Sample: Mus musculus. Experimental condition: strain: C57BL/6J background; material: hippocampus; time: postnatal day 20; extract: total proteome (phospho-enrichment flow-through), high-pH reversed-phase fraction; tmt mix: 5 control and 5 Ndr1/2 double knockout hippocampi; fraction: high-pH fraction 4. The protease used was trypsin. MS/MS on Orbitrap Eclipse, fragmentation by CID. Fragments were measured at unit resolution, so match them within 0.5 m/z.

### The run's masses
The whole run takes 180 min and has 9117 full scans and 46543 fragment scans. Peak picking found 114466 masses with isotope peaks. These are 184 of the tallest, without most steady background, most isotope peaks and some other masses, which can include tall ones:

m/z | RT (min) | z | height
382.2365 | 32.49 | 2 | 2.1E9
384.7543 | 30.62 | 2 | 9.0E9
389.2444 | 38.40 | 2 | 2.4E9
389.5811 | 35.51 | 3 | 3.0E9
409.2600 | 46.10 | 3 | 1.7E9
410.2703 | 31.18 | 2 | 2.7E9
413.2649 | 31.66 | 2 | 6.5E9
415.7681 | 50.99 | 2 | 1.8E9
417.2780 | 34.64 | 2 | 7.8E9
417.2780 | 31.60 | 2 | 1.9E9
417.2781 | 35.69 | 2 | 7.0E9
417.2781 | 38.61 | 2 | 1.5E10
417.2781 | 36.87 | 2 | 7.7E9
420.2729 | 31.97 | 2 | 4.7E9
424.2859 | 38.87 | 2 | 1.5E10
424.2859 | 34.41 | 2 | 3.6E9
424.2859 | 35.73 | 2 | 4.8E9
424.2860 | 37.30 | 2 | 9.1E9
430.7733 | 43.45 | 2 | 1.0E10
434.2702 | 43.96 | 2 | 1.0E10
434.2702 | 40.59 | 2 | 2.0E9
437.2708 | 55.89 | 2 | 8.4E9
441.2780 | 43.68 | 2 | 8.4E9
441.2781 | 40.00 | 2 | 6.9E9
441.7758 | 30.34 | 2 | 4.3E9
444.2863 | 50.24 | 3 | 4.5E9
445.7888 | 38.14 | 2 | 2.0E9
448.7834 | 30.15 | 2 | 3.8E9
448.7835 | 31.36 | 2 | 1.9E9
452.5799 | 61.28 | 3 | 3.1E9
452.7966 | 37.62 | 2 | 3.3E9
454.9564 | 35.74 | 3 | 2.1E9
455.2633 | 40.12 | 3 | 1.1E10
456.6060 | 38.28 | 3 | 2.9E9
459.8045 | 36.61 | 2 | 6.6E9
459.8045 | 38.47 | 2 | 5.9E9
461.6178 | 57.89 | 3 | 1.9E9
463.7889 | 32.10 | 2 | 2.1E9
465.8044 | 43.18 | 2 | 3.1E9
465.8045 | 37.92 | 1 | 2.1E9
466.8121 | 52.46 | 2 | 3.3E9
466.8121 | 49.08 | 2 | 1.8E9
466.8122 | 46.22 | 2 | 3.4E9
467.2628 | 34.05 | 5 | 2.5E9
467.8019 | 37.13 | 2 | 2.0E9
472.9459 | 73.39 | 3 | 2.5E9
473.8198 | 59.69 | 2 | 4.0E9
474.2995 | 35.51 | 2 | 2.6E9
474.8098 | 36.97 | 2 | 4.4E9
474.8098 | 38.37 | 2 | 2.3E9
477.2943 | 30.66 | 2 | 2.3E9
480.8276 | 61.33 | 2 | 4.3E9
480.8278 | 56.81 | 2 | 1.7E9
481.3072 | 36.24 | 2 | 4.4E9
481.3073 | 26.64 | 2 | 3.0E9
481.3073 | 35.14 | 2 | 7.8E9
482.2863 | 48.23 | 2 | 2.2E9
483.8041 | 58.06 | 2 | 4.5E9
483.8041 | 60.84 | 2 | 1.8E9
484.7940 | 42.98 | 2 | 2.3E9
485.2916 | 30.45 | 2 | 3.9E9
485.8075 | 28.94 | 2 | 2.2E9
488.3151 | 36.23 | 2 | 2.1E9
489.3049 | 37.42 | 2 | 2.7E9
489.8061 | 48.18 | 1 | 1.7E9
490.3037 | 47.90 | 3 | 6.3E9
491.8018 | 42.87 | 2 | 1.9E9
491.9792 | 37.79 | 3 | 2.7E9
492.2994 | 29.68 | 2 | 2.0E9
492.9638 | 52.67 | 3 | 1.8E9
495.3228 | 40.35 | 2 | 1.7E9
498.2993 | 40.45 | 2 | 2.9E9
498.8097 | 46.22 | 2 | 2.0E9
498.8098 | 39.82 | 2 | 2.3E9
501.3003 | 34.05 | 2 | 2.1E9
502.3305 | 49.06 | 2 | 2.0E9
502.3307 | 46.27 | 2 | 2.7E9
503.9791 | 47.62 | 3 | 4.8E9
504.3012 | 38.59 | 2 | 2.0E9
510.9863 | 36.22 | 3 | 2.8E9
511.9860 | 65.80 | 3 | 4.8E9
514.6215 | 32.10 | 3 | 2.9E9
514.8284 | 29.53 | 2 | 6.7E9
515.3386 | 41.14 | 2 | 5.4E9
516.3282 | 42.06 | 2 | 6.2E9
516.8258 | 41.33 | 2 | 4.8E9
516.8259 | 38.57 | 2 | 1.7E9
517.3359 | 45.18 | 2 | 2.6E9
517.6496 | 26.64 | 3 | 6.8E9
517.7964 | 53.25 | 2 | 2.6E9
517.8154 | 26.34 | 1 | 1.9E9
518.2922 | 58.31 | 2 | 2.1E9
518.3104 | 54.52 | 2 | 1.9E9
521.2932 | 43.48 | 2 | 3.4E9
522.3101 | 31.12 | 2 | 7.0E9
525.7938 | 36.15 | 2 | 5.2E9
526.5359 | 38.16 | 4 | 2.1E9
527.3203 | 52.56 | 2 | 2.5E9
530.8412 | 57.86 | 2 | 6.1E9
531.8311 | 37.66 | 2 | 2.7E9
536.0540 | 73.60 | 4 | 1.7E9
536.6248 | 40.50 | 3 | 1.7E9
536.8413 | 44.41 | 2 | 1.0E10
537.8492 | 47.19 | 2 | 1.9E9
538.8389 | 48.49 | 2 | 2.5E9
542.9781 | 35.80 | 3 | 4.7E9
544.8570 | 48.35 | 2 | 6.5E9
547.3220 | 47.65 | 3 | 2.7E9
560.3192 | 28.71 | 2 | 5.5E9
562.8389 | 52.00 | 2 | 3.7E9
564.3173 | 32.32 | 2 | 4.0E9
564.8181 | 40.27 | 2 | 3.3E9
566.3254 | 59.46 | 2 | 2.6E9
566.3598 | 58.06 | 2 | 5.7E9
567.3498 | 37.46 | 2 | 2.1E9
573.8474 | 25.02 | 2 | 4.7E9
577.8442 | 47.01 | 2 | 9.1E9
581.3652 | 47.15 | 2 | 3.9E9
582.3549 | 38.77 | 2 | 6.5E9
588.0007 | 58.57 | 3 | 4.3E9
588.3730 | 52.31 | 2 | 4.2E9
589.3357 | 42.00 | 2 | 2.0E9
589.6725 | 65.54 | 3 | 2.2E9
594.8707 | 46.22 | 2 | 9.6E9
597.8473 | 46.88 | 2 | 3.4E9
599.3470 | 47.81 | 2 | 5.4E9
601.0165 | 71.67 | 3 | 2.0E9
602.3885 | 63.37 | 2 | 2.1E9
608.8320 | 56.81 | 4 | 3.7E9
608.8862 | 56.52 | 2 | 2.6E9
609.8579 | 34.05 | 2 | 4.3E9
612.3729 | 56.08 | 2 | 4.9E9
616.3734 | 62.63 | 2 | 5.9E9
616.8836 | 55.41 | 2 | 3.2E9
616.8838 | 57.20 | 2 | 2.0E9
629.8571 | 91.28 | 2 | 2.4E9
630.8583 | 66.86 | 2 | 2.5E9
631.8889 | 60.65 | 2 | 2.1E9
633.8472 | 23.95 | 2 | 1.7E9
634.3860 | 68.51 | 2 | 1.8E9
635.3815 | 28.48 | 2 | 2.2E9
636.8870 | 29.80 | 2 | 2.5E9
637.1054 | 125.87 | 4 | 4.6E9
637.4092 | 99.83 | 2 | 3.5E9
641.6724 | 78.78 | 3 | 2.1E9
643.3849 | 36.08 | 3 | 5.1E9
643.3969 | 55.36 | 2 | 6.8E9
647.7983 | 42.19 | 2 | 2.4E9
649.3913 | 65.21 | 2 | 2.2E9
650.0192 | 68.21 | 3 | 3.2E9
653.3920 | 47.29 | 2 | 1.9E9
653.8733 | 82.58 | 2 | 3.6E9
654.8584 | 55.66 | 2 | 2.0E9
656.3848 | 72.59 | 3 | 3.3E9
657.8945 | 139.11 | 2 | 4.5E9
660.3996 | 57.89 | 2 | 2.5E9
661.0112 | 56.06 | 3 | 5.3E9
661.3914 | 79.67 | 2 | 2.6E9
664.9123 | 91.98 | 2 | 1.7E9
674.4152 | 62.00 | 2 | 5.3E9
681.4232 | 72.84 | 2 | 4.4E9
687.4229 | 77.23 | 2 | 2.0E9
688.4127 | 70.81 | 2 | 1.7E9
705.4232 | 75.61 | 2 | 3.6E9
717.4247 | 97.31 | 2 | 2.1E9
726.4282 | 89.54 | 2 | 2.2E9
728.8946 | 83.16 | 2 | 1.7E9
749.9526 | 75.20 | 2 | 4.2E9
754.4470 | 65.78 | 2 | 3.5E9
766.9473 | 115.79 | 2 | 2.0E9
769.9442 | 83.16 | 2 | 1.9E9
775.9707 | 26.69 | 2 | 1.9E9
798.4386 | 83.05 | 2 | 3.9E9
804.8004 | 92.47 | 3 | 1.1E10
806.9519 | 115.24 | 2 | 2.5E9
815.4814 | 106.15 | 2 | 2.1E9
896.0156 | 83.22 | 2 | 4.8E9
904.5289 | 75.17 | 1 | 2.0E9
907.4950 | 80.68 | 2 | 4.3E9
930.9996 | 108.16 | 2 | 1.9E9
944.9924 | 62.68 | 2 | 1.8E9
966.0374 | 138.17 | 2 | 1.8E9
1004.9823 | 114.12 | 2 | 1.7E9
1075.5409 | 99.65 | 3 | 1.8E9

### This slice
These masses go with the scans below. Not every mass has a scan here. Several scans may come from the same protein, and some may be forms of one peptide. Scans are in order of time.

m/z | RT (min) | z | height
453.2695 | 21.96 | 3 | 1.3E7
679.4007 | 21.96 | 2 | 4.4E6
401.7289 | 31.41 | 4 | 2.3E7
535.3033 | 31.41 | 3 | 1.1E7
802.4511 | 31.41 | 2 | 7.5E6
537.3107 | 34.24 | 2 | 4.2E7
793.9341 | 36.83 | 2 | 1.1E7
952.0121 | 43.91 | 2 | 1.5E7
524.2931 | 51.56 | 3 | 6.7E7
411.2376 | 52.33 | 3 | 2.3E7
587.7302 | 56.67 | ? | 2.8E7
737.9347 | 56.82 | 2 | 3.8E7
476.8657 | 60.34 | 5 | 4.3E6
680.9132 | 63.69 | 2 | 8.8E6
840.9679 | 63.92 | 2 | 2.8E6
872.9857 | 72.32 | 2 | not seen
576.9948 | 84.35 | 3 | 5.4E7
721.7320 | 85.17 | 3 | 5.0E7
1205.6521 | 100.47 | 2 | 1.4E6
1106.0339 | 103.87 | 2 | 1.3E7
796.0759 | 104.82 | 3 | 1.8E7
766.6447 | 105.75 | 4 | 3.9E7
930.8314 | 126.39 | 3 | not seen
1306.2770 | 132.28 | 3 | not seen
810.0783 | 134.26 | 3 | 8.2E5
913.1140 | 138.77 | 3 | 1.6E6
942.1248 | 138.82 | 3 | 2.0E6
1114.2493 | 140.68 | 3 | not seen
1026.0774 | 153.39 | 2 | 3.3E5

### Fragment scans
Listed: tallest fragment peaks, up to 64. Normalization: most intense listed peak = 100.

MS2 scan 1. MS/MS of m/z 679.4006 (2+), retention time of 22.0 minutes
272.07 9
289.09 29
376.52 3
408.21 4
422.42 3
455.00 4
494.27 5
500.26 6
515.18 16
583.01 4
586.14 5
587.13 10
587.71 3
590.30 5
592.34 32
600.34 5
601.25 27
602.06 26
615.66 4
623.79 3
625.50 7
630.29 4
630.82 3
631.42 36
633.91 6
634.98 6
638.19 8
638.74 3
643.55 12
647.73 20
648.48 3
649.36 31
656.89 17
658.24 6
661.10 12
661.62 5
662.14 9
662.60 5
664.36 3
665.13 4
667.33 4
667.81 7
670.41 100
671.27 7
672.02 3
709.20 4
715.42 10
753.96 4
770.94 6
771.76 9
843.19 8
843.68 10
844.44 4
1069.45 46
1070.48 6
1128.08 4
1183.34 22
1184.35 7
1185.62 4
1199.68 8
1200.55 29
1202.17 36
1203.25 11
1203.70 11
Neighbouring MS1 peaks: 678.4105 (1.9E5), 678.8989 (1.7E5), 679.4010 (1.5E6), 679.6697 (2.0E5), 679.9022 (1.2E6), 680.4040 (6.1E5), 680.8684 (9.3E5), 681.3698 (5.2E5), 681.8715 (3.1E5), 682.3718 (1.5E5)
Ion assignments:
| m/z | ion |
|---|---|
| 272.07 | y2-NH3 |
| 289.09 | y2 |
| 515.18 | y4 |
| 586.14 | y5 |
| 587.13 | b1 |
| 592.34 | b7 2+ |
| 643.55 | y6 |
| 670.41 | precursor-H2O 2+ |
| 715.42 | b2 |
| 843.68 | b4 |
| 1069.45 | b6 |
| 1070.48 | b6 M+1 |
Candidate sequences: {"[TMT6plex]-K[TMT6plex]QGAPENR": 0.95}

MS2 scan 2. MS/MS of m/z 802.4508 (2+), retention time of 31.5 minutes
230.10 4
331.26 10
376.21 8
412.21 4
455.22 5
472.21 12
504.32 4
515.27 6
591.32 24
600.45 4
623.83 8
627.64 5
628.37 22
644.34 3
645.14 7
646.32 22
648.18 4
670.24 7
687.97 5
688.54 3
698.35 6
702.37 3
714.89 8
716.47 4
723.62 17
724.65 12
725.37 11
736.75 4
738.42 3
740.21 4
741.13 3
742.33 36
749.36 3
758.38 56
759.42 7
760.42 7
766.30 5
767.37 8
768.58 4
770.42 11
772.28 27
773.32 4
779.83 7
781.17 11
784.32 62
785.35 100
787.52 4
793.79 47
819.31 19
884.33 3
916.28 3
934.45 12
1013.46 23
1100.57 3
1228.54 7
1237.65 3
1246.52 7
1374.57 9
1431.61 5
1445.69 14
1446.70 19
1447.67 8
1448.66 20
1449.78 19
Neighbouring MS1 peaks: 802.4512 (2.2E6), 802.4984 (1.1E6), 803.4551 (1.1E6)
Ion assignments:
| m/z | ion |
|---|---|
| 376.21 | y1 |
| 504.32 | y2 |
| 591.32 | y3 |
| 670.24 | b3 |
| 702.37 | y4-H2O |
| 767.37 | b4-H2O |
| 785.35 | b4 |
| 793.79 | precursor-H2O 2+ |
| 819.31 | y5 |
| 884.33 | b5 |
| 934.45 | y6 |
| 1013.46 | b6 |
| 1100.57 | b7 |
| 1228.54 | b8 |
| 1237.65 | y8 |
Candidate sequences: {"[TMT6plex]-HFRDVESQK[TMT6plex]": 0.99}

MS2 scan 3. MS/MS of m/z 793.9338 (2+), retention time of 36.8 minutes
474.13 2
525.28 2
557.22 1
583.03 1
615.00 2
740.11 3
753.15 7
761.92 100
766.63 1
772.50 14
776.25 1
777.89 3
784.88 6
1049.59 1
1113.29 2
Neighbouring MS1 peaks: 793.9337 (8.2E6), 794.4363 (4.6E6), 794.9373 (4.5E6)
Ion assignments:
| m/z | ion |
|---|---|
| 474.13 | b2 |
| 615.00 | y8 2+ |
| 784.88 | precursor-H2O 2+ |
Candidate sequences: {"[TMT6plex]-EDM[Oxidation]TYAVRK[TMT6plex]": 0.90}

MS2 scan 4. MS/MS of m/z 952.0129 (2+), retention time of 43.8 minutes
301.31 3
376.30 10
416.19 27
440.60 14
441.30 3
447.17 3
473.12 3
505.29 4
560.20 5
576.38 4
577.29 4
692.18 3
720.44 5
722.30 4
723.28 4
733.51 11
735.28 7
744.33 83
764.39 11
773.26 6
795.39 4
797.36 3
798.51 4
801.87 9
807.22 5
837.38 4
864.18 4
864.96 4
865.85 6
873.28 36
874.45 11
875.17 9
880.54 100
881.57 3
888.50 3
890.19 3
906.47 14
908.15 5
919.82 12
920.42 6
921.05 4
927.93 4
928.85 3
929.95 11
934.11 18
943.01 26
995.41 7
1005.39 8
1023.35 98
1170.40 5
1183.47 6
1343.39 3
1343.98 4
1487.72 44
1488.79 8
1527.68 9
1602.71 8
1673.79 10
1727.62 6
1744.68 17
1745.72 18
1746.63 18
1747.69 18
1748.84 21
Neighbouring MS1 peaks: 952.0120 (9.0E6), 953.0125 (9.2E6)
Ion assignments: no ion series assigned
Candidate sequences: no confident match

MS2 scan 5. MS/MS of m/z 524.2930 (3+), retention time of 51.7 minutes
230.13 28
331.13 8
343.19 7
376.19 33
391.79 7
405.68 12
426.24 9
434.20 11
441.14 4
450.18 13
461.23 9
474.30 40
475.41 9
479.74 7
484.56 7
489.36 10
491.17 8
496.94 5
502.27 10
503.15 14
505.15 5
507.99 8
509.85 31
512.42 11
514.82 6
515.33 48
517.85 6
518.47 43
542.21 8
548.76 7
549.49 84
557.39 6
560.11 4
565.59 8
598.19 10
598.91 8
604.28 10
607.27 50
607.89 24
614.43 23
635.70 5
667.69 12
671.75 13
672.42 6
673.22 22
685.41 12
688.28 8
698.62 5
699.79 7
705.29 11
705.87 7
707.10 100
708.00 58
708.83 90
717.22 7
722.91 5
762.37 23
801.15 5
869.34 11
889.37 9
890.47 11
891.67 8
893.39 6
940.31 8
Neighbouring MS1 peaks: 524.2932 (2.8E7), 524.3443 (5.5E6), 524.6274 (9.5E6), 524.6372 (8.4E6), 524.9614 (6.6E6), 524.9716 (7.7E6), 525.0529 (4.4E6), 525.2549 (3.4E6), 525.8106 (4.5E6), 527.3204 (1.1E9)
Ion assignments:
| m/z | ion |
|---|---|
| 331.13 | a1 |
| 376.19 | y1 |
| 426.24 | b5-H2O 2+ |
| 474.30 | b2 |
| 475.41 | b2 M+1 |
| 515.33 | y2-NH3 |
| 518.47 | precursor-H2O 3+ |
| 549.49 | y7 2+ |
| 607.27 | y8 2+ |
| 614.43 | y3-NH3 |
| 688.28 | b4-H2O |
| 869.34 | b5 |
| 940.31 | b6 |
Candidate sequences: {"[TMT6plex]-EDMTYAVRK[TMT6plex]": 0.95}

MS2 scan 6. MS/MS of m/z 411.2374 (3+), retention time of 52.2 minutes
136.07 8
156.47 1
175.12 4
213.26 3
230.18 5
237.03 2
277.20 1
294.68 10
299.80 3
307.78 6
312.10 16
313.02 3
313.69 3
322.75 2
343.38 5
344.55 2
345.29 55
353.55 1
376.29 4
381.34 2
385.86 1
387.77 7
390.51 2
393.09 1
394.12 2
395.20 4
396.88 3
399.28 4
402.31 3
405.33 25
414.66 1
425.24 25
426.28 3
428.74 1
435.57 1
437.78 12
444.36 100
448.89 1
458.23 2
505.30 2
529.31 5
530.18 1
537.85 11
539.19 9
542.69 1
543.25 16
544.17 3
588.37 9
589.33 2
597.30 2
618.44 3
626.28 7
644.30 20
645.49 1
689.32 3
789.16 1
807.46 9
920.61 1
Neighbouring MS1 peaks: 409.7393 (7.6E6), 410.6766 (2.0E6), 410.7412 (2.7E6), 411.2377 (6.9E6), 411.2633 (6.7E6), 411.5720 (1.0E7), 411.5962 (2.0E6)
Ion assignments:
| m/z | ion |
|---|---|
| 136.07 | imm(Y) |
| 175.12 | y1 |
| 213.26 | y3 2+ |
| 294.68 | y4 2+ |
| 312.10 | y2 |
| 313.69 | b4-H2O 2+ |
| 343.38 | b1 |
| 345.29 | y5 2+ |
| 395.20 | b5-H2O 2+ |
| 405.33 | precursor-H2O 3+ |
| 425.24 | y3 |
| 426.28 | y3 M+1 |
| 529.31 | b7 2+ |
| 543.25 | b3 |
| 544.17 | b3 M+1 |
| 588.37 | y4 |
| 589.33 | y4 M+1 |
| 626.28 | b4-H2O |
| 644.30 | b4 |
| 645.49 | b4 M+1 |
| 689.32 | y5 |
| 807.46 | b5 |
Candidate sequences: {"[TMT6plex]-LAETYLHR": 0.99}

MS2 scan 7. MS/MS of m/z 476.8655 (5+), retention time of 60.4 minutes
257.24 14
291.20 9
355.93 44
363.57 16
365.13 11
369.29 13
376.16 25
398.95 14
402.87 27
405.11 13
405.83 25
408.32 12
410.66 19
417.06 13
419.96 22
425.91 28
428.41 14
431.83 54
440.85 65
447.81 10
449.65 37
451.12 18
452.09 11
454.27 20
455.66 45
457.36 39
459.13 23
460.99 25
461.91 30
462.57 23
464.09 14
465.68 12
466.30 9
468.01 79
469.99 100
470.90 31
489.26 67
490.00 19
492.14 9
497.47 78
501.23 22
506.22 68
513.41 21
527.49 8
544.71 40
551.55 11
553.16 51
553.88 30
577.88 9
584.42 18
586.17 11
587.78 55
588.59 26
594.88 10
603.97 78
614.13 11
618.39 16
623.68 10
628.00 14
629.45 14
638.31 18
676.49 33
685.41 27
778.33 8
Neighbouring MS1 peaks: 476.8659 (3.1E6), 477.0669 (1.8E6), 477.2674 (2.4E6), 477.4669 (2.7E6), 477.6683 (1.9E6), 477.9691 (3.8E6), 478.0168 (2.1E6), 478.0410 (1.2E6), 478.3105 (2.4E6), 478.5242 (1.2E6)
Ion assignments:
| m/z | ion |
|---|---|
| 291.20 | b3 2+ |
| 355.93 | b4 2+ |
| 376.16 | y1 |
| 449.65 | b6 2+ |
| 457.36 | y9 3+ |
| 506.22 | b7 2+ |
| 513.41 | y2 |
| 587.78 | b8 2+ |
| 603.97 | y8 2+ |
| 685.41 | y9 2+ |
Candidate sequences: {"[TMT6plex]-THLESTIYTQDLHVHK[TMT6plex]": 0.99}

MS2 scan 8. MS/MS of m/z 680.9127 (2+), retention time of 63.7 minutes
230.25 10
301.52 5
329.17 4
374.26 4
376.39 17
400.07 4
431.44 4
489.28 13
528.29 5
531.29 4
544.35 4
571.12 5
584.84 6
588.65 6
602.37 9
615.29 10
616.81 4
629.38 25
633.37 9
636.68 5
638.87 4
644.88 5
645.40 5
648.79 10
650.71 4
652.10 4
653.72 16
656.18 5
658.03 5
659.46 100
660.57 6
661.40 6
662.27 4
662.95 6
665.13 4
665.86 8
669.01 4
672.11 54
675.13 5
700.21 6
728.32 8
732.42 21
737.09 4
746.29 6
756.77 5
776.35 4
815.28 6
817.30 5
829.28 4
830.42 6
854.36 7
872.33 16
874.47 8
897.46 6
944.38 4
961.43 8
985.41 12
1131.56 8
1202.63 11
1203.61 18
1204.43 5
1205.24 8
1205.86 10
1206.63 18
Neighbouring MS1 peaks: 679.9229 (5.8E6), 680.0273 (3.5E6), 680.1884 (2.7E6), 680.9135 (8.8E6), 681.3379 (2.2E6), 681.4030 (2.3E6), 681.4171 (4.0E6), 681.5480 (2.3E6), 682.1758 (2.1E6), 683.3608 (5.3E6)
Ion assignments:
| m/z | ion |
|---|---|
| 376.39 | y1 |
| 400.07 | b2 |
| 489.28 | y2 |
| 528.29 | y3-H2O |
| 615.29 | y4-H2O |
| 629.38 | b4 |
| 633.37 | y4 |
| 672.11 | precursor-H2O 2+ |
| 728.32 | b5 |
| 732.42 | y5 |
| 815.28 | b6 |
| 830.42 | y6-NH3 |
| 854.36 | b7-H2O |
| 872.33 | b7 |
| 944.38 | y7-NH3 |
| 961.43 | y7 |
| 985.41 | b8 |
Candidate sequences: {"[TMT6plex]-AVNDVSGLK[TMT6plex]": 0.99}

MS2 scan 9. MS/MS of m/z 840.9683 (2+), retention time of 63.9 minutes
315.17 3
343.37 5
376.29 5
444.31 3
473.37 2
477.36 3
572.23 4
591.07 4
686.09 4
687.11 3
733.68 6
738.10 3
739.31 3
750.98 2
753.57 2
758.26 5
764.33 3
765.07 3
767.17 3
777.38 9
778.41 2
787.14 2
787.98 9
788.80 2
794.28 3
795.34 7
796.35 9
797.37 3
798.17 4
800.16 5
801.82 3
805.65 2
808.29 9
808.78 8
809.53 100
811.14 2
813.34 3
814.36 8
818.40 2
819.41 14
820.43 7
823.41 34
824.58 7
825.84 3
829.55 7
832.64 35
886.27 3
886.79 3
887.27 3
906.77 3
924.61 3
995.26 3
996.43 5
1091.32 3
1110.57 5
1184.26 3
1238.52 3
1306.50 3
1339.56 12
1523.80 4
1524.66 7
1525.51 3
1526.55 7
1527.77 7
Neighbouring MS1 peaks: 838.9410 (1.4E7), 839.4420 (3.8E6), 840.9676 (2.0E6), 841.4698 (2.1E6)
Ion assignments:
| m/z | ion |
|---|---|
| 315.17 | a1 |
| 343.37 | b1 |
| 376.29 | y1 |
| 444.31 | b2 |
| 477.36 | y2 |
| 572.23 | b3 |
| 739.31 | b5-H2O |
| 777.38 | y5-H2O |
| 795.34 | y5 |
| 924.61 | y6 |
Candidate sequences: {"[TMT6plex]-ITQNAEGFNTK[TMT6plex]": 0.99}

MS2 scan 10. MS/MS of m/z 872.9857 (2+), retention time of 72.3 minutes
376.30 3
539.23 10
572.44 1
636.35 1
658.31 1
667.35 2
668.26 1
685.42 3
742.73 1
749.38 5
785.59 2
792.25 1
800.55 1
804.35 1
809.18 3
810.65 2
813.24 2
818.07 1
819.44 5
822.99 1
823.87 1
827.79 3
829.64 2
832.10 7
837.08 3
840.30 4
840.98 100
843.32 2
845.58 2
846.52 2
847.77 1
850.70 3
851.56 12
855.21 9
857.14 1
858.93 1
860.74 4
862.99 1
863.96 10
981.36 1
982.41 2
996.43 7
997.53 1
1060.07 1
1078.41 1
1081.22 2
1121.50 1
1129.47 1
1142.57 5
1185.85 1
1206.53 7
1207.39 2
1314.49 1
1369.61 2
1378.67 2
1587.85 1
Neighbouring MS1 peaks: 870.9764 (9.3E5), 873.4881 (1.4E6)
Ion assignments:
| m/z | ion |
|---|---|
| 376.30 | y1 |
| 539.23 | b3 |
| 667.35 | b5 |
| 668.26 | b5 M+1 |
| 685.42 | b11 2+ |
| 749.38 | y4 |
| 846.52 | y5-H2O |
| 863.96 | precursor-H2O 2+ |
| 996.43 | b8 |
| 997.53 | b8 M+1 |
| 1206.53 | y9 |
| 1207.39 | y9 M+1 |
Candidate sequences: {"[TMT6plex]-HGDGATLDIM[Oxidation]LK[TMT6plex]": 0.99}

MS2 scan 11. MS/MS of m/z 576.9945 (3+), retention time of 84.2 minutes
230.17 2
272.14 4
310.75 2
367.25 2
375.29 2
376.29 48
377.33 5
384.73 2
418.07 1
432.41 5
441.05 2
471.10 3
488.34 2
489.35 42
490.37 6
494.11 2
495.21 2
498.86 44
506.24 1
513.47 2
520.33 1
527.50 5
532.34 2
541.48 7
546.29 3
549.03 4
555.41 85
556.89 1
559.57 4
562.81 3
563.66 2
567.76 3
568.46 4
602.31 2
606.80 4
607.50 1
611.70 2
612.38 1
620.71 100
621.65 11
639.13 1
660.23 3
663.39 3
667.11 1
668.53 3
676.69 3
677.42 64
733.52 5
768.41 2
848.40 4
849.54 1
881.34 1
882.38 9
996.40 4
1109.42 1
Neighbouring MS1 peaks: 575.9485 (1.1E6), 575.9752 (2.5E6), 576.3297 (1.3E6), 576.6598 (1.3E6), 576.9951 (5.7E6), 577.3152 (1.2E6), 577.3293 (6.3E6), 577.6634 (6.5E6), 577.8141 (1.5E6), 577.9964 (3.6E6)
Relative to scan 10, the neutral mass is about 16.00 Da lighter. Recurring here: scan 10's b8 and y1. Shifted by that mass, divided by the ion's charge: scan 10's b11 2+ to 677.42, y4 to 733.52.
Ion assignments:
| m/z | ion |
|---|---|
| 310.75 | y3 2+ |
| 376.29 | y1 |
| 377.33 | y1 M+1 |
| 384.73 | b6 2+ |
| 432.41 | b7-H2O 2+ |
| 489.35 | y2 |
| 490.37 | y2 M+1 |
| 498.86 | b8 2+ |
| 546.29 | b9-H2O 2+ |
| 555.41 | b9 2+ |
| 602.31 | y3-H2O |
| 620.71 | b10 2+ |
| 668.53 | b11-H2O 2+ |
| 677.42 | b11 2+ |
| 733.52 | y4 |
| 768.41 | b6 |
| 848.40 | y5 |
| 849.54 | y5 M+1 |
| 996.40 | b8 |
Candidate sequences: {"[TMT6plex]-HGDGATLDIMLK[TMT6plex]": 0.99}

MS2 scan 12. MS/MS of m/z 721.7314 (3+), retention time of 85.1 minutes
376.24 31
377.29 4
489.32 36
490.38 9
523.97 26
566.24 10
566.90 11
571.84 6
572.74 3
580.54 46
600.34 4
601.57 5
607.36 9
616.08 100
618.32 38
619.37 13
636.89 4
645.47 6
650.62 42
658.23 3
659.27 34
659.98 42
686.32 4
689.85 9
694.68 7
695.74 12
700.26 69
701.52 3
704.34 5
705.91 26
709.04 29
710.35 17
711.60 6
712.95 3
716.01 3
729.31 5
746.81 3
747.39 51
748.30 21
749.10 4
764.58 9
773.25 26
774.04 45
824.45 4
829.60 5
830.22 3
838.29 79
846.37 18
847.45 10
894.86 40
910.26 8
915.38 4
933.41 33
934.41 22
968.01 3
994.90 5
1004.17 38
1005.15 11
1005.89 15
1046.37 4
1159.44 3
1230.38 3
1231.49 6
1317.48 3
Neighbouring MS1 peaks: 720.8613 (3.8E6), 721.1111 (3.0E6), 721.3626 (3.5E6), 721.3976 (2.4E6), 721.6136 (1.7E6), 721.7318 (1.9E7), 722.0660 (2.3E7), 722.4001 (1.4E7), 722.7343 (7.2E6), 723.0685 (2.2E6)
Ion assignments:
| m/z | ion |
|---|---|
| 376.24 | y1 |
| 377.29 | y1 M+1 |
| 489.32 | y2 |
| 490.38 | y2 M+1 |
| 523.97 | b7 2+ |
| 580.54 | b8 2+ |
| 600.34 | y3-H2O |
| 616.08 | b9 2+ or y9 2+ |
| 618.32 | y3 |
| 619.37 | y3 M+1 |
| 659.27 | b10 2+ |
| 659.98 | y10 2+ |
| 709.04 | b11 2+ |
| 729.31 | y4-H2O |
| 747.39 | y4 |
| 748.30 | y4 M+1 |
| 764.58 | b12-H2O 2+ |
| 773.25 | b12 2+ |
| 838.29 | b13 2+ |
| 846.37 | y5 |
| 847.45 | y5 M+1 |
| 894.86 | b14 2+ |
| 933.41 | y6 |
| 934.41 | y6 M+1 |
| 1046.37 | b7 |
| 1159.44 | b8 |
| 1231.49 | y9 |
| 1317.48 | b10 |
Candidate sequences: {"[TMT6plex]-DRMVNSNLASVEELK[TMT6plex]": 0.99}

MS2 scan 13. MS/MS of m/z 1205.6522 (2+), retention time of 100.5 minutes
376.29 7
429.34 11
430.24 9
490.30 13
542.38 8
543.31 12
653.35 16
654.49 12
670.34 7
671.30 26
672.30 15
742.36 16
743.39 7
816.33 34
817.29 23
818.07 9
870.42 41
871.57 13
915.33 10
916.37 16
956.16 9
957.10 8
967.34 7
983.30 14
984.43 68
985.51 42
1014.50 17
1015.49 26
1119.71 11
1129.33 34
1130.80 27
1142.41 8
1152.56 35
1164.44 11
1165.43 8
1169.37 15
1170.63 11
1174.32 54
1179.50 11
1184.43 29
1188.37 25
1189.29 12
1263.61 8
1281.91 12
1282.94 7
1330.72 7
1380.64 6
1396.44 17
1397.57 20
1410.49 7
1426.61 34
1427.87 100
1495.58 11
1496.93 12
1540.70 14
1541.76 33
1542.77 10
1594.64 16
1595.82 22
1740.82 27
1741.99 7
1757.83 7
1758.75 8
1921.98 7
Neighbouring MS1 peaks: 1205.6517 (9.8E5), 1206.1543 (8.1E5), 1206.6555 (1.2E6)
Ion assignments:
| m/z | ion |
|---|---|
| 376.29 | y1 |
| 490.30 | y2 |
| 543.31 | b3 |
| 653.35 | y3 or b4-H2O |
| 671.30 | b4 |
| 672.30 | b4 M+1 |
| 742.36 | b5 |
| 743.39 | b5 M+1 |
| 816.33 | y4 |
| 817.29 | y4 M+1 |
| 870.42 | b6 |
| 871.57 | b6 M+1 |
| 915.33 | y5 |
| 967.34 | b7-NH3 |
| 984.43 | b7 |
| 985.51 | b7 M+1 |
| 1014.50 | y6 |
| 1129.33 | y7 |
| 1263.61 | b10-H2O |
| 1426.61 | y10 |
| 1495.58 | b12 |
| 1540.70 | y11 |
| 1594.64 | b13 |
| 1740.82 | b14-NH3 |
| 1741.99 | b14-NH3 M+1 |
| 1757.83 | b14 |
| 1758.75 | b14 M+1 |
Candidate sequences: {"[TMT6plex]-AQ[Deamidated]IQAQNPSIDVVYYNK[TMT6plex]": 0.50, "[TMT6plex]-AQIQ[Deamidated]AQNPSIDVVYYNK[TMT6plex]": 0.35, "[TMT6plex]-AQIQAQ[Deamidated]NPSIDVVYYNK[TMT6plex]": 0.05}

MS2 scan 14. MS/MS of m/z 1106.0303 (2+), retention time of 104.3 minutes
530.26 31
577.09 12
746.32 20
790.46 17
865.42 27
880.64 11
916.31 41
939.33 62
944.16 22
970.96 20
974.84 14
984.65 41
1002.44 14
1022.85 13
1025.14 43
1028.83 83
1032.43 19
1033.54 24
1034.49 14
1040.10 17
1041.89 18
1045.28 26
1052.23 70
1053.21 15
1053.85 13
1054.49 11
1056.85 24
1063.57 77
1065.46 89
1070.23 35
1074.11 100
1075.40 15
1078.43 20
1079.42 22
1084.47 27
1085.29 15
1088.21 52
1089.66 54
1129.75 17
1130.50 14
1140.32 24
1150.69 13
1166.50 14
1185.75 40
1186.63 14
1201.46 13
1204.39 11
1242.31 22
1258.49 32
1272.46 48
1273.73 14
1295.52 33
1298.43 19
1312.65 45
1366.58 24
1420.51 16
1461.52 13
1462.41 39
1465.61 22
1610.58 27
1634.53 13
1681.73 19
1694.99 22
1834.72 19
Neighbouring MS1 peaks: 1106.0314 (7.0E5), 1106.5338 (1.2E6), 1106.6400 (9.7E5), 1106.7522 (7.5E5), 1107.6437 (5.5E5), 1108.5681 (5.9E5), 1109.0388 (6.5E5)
Ion assignments:
| m/z | ion |
|---|---|
| 530.26 | y5 |
| 746.32 | y7 |
| 865.42 | y16-H2O 2+ |
| 916.31 | y9 |
| 939.33 | b6 |
| 1045.28 | y10 |
| 1166.50 | b8 |
| 1272.46 | y12 |
| 1295.52 | b9 |
| 1465.61 | b11 |
| 1634.53 | y15 |
| 1681.73 | b13 |
| 1834.72 | y17 |
Candidate sequences: {"[TMT6plex]-FSLC[Carbamidomethyl]SDNLEGISEGPSNR": 0.90}

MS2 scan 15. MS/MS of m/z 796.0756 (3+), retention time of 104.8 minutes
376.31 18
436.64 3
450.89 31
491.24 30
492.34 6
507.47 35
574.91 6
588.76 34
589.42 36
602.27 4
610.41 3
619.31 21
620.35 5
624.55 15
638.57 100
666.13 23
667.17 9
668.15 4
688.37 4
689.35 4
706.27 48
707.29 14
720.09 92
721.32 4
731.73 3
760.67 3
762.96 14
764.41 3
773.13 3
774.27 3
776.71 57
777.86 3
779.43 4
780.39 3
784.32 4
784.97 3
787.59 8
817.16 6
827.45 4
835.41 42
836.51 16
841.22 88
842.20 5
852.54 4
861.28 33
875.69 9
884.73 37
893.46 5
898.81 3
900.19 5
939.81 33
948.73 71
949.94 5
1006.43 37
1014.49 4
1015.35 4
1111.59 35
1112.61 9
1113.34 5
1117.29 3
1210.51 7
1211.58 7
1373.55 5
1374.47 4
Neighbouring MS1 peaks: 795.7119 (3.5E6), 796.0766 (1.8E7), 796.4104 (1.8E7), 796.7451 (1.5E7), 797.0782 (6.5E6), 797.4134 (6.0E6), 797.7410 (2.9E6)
Ion assignments:
| m/z | ion |
|---|---|
| 376.31 | y1 |
| 450.89 | b5 2+ |
| 491.24 | y2 |
| 492.34 | y2 M+1 |
| 507.47 | b6 2+ |
| 588.76 | b7 2+ |
| 602.27 | y3-NH3 |
| 619.31 | y3 |
| 620.35 | y3 M+1 |
| 638.57 | b8 2+ |
| 666.13 | b3 |
| 667.17 | b3 M+1 |
| 688.37 | y4-H2O |
| 689.35 | y4-NH3 |
| 706.27 | y4 |
| 707.29 | y4 M+1 |
| 720.09 | b9 2+ |
| 776.71 | b10 2+ |
| 835.41 | y5 |
| 836.51 | y5 M+1 |
| 841.22 | b11 2+ |
| 861.28 | y12 2+ |
| 875.69 | b12-H2O 2+ |
| 884.73 | b12 2+ |
| 900.19 | b5 |
| 948.73 | b13 2+ or y6 |
| 1006.43 | b14 2+ |
| 1111.59 | y7 |
| 1112.61 | y7 M+1 |
| 1210.51 | y8 |
| 1373.55 | y9 |
| 1374.47 | y9 M+1 |
Candidate sequences: {"[TMT6plex]-C[Carbamidomethyl]FEPHLYVYIESQDK[TMT6plex]": 0.99}

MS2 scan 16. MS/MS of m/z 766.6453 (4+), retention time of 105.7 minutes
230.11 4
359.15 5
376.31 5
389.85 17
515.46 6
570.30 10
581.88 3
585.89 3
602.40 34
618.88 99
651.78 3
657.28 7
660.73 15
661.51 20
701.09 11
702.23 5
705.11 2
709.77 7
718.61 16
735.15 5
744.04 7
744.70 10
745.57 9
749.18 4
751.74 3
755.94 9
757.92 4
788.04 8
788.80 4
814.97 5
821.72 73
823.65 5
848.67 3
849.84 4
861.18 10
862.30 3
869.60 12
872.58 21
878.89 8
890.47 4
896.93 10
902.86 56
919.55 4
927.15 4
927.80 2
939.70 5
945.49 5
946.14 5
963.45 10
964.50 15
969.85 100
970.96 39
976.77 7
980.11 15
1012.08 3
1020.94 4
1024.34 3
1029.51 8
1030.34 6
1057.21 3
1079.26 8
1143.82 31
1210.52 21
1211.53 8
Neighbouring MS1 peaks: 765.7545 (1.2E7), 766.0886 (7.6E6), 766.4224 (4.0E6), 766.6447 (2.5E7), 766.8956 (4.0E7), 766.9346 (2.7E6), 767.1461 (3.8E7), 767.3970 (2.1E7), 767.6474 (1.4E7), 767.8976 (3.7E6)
Ion assignments:
| m/z | ion |
|---|---|
| 376.31 | y1 |
| 389.85 | y4 2+ |
| 581.88 | y8 2+ |
| 602.40 | b4 |
| 618.88 | y14 3+ |
| 660.73 | y10 2+ |
| 701.09 | b5 |
| 702.23 | b5 M+1 |
| 718.61 | y11 2+ |
| 814.97 | b12 2+ |
| 821.72 | y19 3+ |
| 861.18 | b6 |
| 862.30 | b6 M+1 |
| 872.58 | b13 2+ |
| 878.89 | y21 3+ |
| 890.47 | y5-NH3 |
| 902.86 | y22 3+ |
| 980.11 | b16 2+ |
| 1024.34 | b7 |
| 1029.51 | b17 2+ |
| 1143.82 | b19 2+ |
| 1210.52 | b9 |
| 1211.53 | b9 M+1 |
Candidate sequences: {"[TMT6plex]-EAGDVC[Carbamidomethyl]YADVYRDGTGVVEFVRK[TMT6plex]": 0.99}

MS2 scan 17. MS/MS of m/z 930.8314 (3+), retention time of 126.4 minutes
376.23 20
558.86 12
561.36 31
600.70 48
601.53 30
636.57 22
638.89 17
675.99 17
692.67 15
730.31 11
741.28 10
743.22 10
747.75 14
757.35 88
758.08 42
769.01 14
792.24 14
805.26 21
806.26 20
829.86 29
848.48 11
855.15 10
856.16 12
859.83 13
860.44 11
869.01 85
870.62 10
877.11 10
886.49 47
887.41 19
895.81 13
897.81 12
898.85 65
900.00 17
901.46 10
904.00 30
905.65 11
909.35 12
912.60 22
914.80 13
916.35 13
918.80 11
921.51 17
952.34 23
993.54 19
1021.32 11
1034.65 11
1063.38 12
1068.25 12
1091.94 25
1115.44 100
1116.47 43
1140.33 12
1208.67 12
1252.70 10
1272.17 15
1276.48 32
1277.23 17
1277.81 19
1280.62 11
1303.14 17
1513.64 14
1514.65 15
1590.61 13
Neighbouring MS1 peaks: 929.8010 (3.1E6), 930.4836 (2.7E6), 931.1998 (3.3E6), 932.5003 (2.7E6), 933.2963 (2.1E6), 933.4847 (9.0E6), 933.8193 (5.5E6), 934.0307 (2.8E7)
Ion assignments:
| m/z | ion |
|---|---|
| 376.23 | y1 |
| 561.36 | y3 |
| 600.70 | b8 2+ |
| 636.57 | b9 2+ |
| 638.89 | y9 2+ |
| 692.67 | b10 2+ |
| 757.35 | b11 2+ |
| 792.24 | y19 3+ |
| 805.26 | y5 |
| 952.34 | y6 |
| 1063.38 | y7-NH3 |
| 1115.44 | b17 2+ |
| 1276.48 | y9 |
| 1513.64 | b11 |
| 1514.65 | b11 M+1 |
Candidate sequences: {"[TMT6plex]-WERLTVADALEPVQFEDGQK[TMT6plex] via the M+1 peak": 0.95, "[TMT6plex]-WERLTVADALEPVQ[Deamidated]FEDGQK[TMT6plex]": 0.05}

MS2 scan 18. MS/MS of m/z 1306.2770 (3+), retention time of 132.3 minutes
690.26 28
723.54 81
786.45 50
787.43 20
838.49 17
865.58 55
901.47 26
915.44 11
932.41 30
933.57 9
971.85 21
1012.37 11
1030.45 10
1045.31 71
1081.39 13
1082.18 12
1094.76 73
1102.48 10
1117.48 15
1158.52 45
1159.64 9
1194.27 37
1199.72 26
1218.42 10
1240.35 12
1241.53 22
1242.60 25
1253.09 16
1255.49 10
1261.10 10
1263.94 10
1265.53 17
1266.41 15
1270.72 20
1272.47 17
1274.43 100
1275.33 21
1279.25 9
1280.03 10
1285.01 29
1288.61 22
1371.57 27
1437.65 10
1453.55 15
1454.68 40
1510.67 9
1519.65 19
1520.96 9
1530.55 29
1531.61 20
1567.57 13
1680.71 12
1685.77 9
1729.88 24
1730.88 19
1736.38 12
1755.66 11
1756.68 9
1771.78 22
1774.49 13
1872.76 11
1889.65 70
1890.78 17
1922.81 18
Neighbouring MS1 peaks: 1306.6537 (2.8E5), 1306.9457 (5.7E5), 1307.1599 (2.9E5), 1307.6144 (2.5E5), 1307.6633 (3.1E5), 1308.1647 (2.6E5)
Ion assignments:
| m/z | ion |
|---|---|
| 786.45 | y5 |
| 787.43 | y5 M+1 |
| 865.58 | y14 2+ |
| 901.47 | y6 |
| 915.44 | y15 2+ |
| 971.85 | b15 2+ |
| 1012.37 | b7 |
| 1030.45 | y7 |
| 1045.31 | b16 2+ |
| 1081.39 | y17 2+ |
| 1094.76 | b17 2+ |
| 1117.48 | y8 |
| 1194.27 | y19 2+ |
| 1199.72 | b19 2+ |
| 1218.42 | y9 |
| 1255.49 | b10 |
| 1274.43 | y20 2+ |
| 1288.61 | y10-NH3 |
| 1453.55 | y24 2+ |
| 1519.65 | y12 |
| 1530.55 | b12 |
| 1531.61 | b12 M+1 |
| 1729.88 | y14 |
| 1730.88 | y14 M+1 |
| 1755.66 | b14 |
| 1756.68 | b14 M+1 |
| 1771.78 | b30 2+ |
Candidate sequences: {"[TMT6plex]-FC[Carbamidomethyl]ASGPYGGEDC[Carbamidomethyl]PQWM[Oxidation]VPITISTSEDPNQAK[TMT6plex]": 0.90}

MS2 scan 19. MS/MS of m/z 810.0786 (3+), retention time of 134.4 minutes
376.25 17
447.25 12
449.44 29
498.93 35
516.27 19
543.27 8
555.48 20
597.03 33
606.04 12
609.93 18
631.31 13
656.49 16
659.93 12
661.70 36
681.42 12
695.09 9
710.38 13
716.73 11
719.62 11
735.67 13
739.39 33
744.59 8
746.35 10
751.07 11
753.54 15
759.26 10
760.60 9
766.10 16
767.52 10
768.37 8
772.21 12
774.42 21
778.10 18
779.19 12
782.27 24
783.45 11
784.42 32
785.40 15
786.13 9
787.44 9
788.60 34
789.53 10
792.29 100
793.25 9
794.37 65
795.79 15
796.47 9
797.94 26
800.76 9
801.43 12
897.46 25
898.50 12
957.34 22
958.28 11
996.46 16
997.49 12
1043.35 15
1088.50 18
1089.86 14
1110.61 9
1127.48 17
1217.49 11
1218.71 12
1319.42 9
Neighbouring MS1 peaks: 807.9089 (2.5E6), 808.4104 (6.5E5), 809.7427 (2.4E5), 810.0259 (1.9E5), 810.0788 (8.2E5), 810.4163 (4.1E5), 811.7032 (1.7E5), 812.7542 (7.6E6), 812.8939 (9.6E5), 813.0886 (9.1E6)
Ion assignments: no ion series assigned
Candidate sequences: unknown

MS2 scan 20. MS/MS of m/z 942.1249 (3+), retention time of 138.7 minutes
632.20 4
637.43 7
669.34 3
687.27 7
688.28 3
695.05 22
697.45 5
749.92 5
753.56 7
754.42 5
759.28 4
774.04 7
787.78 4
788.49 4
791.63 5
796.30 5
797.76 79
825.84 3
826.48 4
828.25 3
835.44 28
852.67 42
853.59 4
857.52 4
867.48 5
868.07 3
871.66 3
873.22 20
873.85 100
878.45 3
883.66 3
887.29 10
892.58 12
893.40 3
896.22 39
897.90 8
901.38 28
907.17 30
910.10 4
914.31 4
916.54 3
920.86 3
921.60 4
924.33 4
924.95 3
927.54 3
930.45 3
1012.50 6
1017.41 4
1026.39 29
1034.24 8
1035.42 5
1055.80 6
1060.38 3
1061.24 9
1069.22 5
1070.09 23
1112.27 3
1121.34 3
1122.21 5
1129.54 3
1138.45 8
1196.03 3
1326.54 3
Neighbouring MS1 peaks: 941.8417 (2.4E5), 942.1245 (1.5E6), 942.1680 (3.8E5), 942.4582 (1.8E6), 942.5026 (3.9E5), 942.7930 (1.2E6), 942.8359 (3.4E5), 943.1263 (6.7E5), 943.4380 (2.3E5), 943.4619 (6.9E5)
Ion assignments:
| m/z | ion |
|---|---|
| 695.05 | b10 2+ |
| 797.76 | b18 3+ |
| 852.67 | b12 2+ |
| 873.85 | b20 3+ |
| 887.29 | b13-NH3 2+ or b13-H2O 2+ |
| 896.22 | b13 2+ |
| 907.17 | b21 3+ |
| 1026.39 | b15 2+ |
| 1061.24 | b16-NH3 2+ or y18-NH3 2+ |
| 1121.34 | y10 |
| 1138.45 | b17 2+ |
Candidate sequences: {"[TMT6plex]-SQLEAVFLRDWESPYSHDLDTS": 0.99}

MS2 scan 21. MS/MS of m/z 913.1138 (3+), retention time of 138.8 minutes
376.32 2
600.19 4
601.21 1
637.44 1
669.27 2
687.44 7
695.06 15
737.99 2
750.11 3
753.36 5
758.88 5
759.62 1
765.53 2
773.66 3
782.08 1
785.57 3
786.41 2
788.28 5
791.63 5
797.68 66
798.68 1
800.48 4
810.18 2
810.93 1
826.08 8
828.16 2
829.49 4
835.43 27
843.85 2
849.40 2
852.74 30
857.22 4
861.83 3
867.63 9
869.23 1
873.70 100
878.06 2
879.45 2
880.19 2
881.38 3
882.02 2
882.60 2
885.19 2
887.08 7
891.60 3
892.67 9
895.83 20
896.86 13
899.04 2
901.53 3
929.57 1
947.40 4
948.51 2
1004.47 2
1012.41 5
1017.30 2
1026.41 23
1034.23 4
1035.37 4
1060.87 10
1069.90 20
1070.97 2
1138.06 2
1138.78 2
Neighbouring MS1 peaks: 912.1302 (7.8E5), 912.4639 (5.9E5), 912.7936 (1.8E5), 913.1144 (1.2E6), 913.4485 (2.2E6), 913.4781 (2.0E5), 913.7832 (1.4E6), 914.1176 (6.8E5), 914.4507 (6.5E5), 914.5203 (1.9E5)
Relative to scan 20, this peptide measures about 87.03 Da lighter. The peaks in common include that scan's b10 2+, b12 2+, b13 2+, b18 3+ and b20 3+.
Ion assignments:
| m/z | ion |
|---|---|
| 600.19 | y5 |
| 601.21 | y5 M+1 |
| 695.06 | b10 2+ |
| 797.68 | b18 3+ |
| 835.43 | b19 3+ |
| 852.74 | b12 2+ |
| 867.63 | y14 2+ |
| 873.70 | b20 3+ |
| 895.83 | b13 2+ |
| 947.40 | y8 |
| 948.51 | y8 M+1 |
| 1026.41 | b15 2+ or y17 2+ |
| 1069.90 | b16 2+ |
Candidate sequences: {"[TMT6plex]-SQLEAVFLRDWESPYSHDLDT": 0.99}

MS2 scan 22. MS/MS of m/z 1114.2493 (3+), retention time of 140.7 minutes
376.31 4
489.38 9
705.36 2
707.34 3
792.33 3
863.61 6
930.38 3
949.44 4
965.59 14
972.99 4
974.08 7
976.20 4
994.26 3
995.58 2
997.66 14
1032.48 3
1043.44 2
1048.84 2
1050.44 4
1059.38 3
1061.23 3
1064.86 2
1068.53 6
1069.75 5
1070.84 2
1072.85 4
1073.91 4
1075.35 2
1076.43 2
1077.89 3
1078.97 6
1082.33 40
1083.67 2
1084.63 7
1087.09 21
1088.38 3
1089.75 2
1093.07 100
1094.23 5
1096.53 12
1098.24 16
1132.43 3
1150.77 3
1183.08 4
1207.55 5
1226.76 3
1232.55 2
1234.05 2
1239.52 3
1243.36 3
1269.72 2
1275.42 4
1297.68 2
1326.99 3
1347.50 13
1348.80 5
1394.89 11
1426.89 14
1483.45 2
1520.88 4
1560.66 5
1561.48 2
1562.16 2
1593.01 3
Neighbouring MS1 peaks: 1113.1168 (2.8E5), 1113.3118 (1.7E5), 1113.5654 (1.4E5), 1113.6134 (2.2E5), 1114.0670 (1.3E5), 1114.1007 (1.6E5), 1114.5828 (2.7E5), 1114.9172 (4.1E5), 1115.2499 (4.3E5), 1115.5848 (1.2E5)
Ion assignments:
| m/z | ion |
|---|---|
| 376.31 | y1 |
| 489.38 | y2 |
| 705.36 | y4 |
| 863.61 | y6 |
| 965.59 | y23-H2O 3+ |
| 997.66 | b16 2+ |
| 1048.84 | y16 2+ |
| 1096.53 | y17-H2O 2+ or y17-NH3 2+ |
| 1183.08 | b19 2+ |
| 1326.99 | y21 2+ |
| 1347.50 | y10 |
| 1426.89 | b24 2+ |
| 1483.45 | b25 2+ |
| 1520.88 | y25 2+ |
Candidate sequences: {"[TMT6plex]-AAGM[Oxidation]LSQLDLFSRNEDLEEIASTDLK[TMT6plex]": 0.90}

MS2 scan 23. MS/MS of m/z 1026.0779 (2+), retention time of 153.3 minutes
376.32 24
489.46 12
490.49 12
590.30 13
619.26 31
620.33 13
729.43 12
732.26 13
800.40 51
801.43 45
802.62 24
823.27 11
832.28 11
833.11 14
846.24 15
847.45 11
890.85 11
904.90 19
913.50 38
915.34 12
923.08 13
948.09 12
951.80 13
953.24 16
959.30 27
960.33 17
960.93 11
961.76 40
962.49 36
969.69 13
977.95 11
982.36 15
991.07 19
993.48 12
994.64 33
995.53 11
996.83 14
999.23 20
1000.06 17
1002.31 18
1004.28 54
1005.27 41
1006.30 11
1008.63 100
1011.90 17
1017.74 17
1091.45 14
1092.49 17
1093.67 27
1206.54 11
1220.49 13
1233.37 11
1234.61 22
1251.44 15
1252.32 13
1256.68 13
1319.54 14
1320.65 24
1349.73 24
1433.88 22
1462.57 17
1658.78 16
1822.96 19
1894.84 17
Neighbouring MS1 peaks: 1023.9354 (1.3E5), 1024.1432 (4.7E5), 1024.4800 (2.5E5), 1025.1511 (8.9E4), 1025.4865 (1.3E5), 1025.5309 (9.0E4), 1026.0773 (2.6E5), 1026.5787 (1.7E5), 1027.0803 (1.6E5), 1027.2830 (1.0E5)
Ion assignments:
| m/z | ion |
|---|---|
| 376.32 | y1 |
| 489.46 | y2 |
| 490.49 | b2 |
| 590.30 | y3 |
| 619.26 | b3 |
| 620.33 | b3 M+1 |
| 732.26 | b4 |
| 832.28 | y5 |
| 846.24 | b5 |
| 961.76 | y6 |
| 1092.49 | y7 |
| 1319.54 | y9 |
| 1658.78 | b12-NH3 |
Candidate sequences: {"[TMT6plex]-PYEINLMEELTLK[TMT6plex]": 0.99}

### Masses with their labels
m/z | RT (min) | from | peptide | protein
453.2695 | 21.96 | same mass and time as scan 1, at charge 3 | [TMT6plex]-K[TMT6plex]QGAPENR | Atp2b4
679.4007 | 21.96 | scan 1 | [TMT6plex]-K[TMT6plex]QGAPENR | Atp2b4
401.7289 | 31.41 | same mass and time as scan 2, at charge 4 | [TMT6plex]-HFRDVESQK[TMT6plex] | Lsm12
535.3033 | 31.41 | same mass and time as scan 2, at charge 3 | [TMT6plex]-HFRDVESQK[TMT6plex] | Lsm12
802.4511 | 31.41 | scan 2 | [TMT6plex]-HFRDVESQK[TMT6plex] | Lsm12
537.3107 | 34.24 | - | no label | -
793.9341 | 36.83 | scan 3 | [TMT6plex]-EDM[Oxidation]TYAVRK[TMT6plex] | Srsf1
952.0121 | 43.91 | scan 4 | no label | -
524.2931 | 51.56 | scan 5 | [TMT6plex]-EDMTYAVRK[TMT6plex] | Srsf1
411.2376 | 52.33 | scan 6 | [TMT6plex]-LAETYLHR | Ddx6
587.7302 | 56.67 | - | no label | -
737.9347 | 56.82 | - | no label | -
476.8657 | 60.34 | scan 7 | [TMT6plex]-THLESTIYTQDLHVHK[TMT6plex] | Dock11
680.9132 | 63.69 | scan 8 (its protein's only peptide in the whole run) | [TMT6plex]-AVNDVSGLK[TMT6plex] | Ebna1bp2 (rests on one peptide)
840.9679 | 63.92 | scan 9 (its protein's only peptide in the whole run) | [TMT6plex]-ITQNAEGFNTK[TMT6plex] | Atp8a2 (rests on one peptide)
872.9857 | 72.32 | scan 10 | [TMT6plex]-HGDGATLDIM[Oxidation]LK[TMT6plex] | Npepps
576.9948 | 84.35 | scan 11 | [TMT6plex]-HGDGATLDIMLK[TMT6plex] | Npepps
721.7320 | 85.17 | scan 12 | [TMT6plex]-DRMVNSNLASVEELK[TMT6plex] | Pdha1
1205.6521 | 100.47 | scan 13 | [TMT6plex]-AQ[Deamidated]IQAQNPSIDVVYYNK[TMT6plex] (site uncertain) | Sfxn3
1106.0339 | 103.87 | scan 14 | [TMT6plex]-FSLC[Carbamidomethyl]SDNLEGISEGPSNR | Gapvd1
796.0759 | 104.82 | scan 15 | [TMT6plex]-C[Carbamidomethyl]FEPHLYVYIESQDK[TMT6plex] | Vps53
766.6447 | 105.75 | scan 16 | [TMT6plex]-EAGDVC[Carbamidomethyl]YADVYRDGTGVVEFVRK[TMT6plex] | Srsf1
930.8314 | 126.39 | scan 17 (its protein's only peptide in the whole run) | [TMT6plex]-WERLTVADALEPVQFEDGQK[TMT6plex] via the M+1 peak | Prkar1a (rests on one peptide)
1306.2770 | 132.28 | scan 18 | [TMT6plex]-FC[Carbamidomethyl]ASGPYGGEDC[Carbamidomethyl]PQWM[Oxidation]VPITISTSEDPNQAK[TMT6plex] | Npepps
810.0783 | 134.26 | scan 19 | no label | -
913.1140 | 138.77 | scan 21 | [TMT6plex]-SQLEAVFLRDWESPYSHDLDT | Pld3
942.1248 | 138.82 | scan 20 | [TMT6plex]-SQLEAVFLRDWESPYSHDLDTS | Pld3
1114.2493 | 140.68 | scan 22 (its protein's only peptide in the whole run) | [TMT6plex]-AAGM[Oxidation]LSQLDLFSRNEDLEEIASTDLK[TMT6plex] | Igbp1 (rests on one peptide)
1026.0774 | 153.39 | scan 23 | [TMT6plex]-PYEINLMEELTLK[TMT6plex] | Ddx6

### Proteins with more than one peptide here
- Scans 3, 5 and 16: 2 peptides of Serine/arginine-rich splicing factor 1 (Srsf1, Q6PDM2). These scans cover residues 143-174 of its 248 residues.
- Scans 6 and 23: 2 peptides of Probable ATP-dependent RNA helicase DDX6 (Ddx6, P54823). These scans cover residues 295-307 and 414-421 of its 483 residues.
- Scans 10, 11 and 18: 2 peptides of Puromycin-sensitive aminopeptidase (Npepps, Q11011). These scans cover residues 527-557 and 755-766 of its 920 residues.
- Scans 20 and 21: 2 peptides of 5'-3' exonuclease PLD3 (Pld3, O35405). These scans cover residues 456-477 of its 488 residues.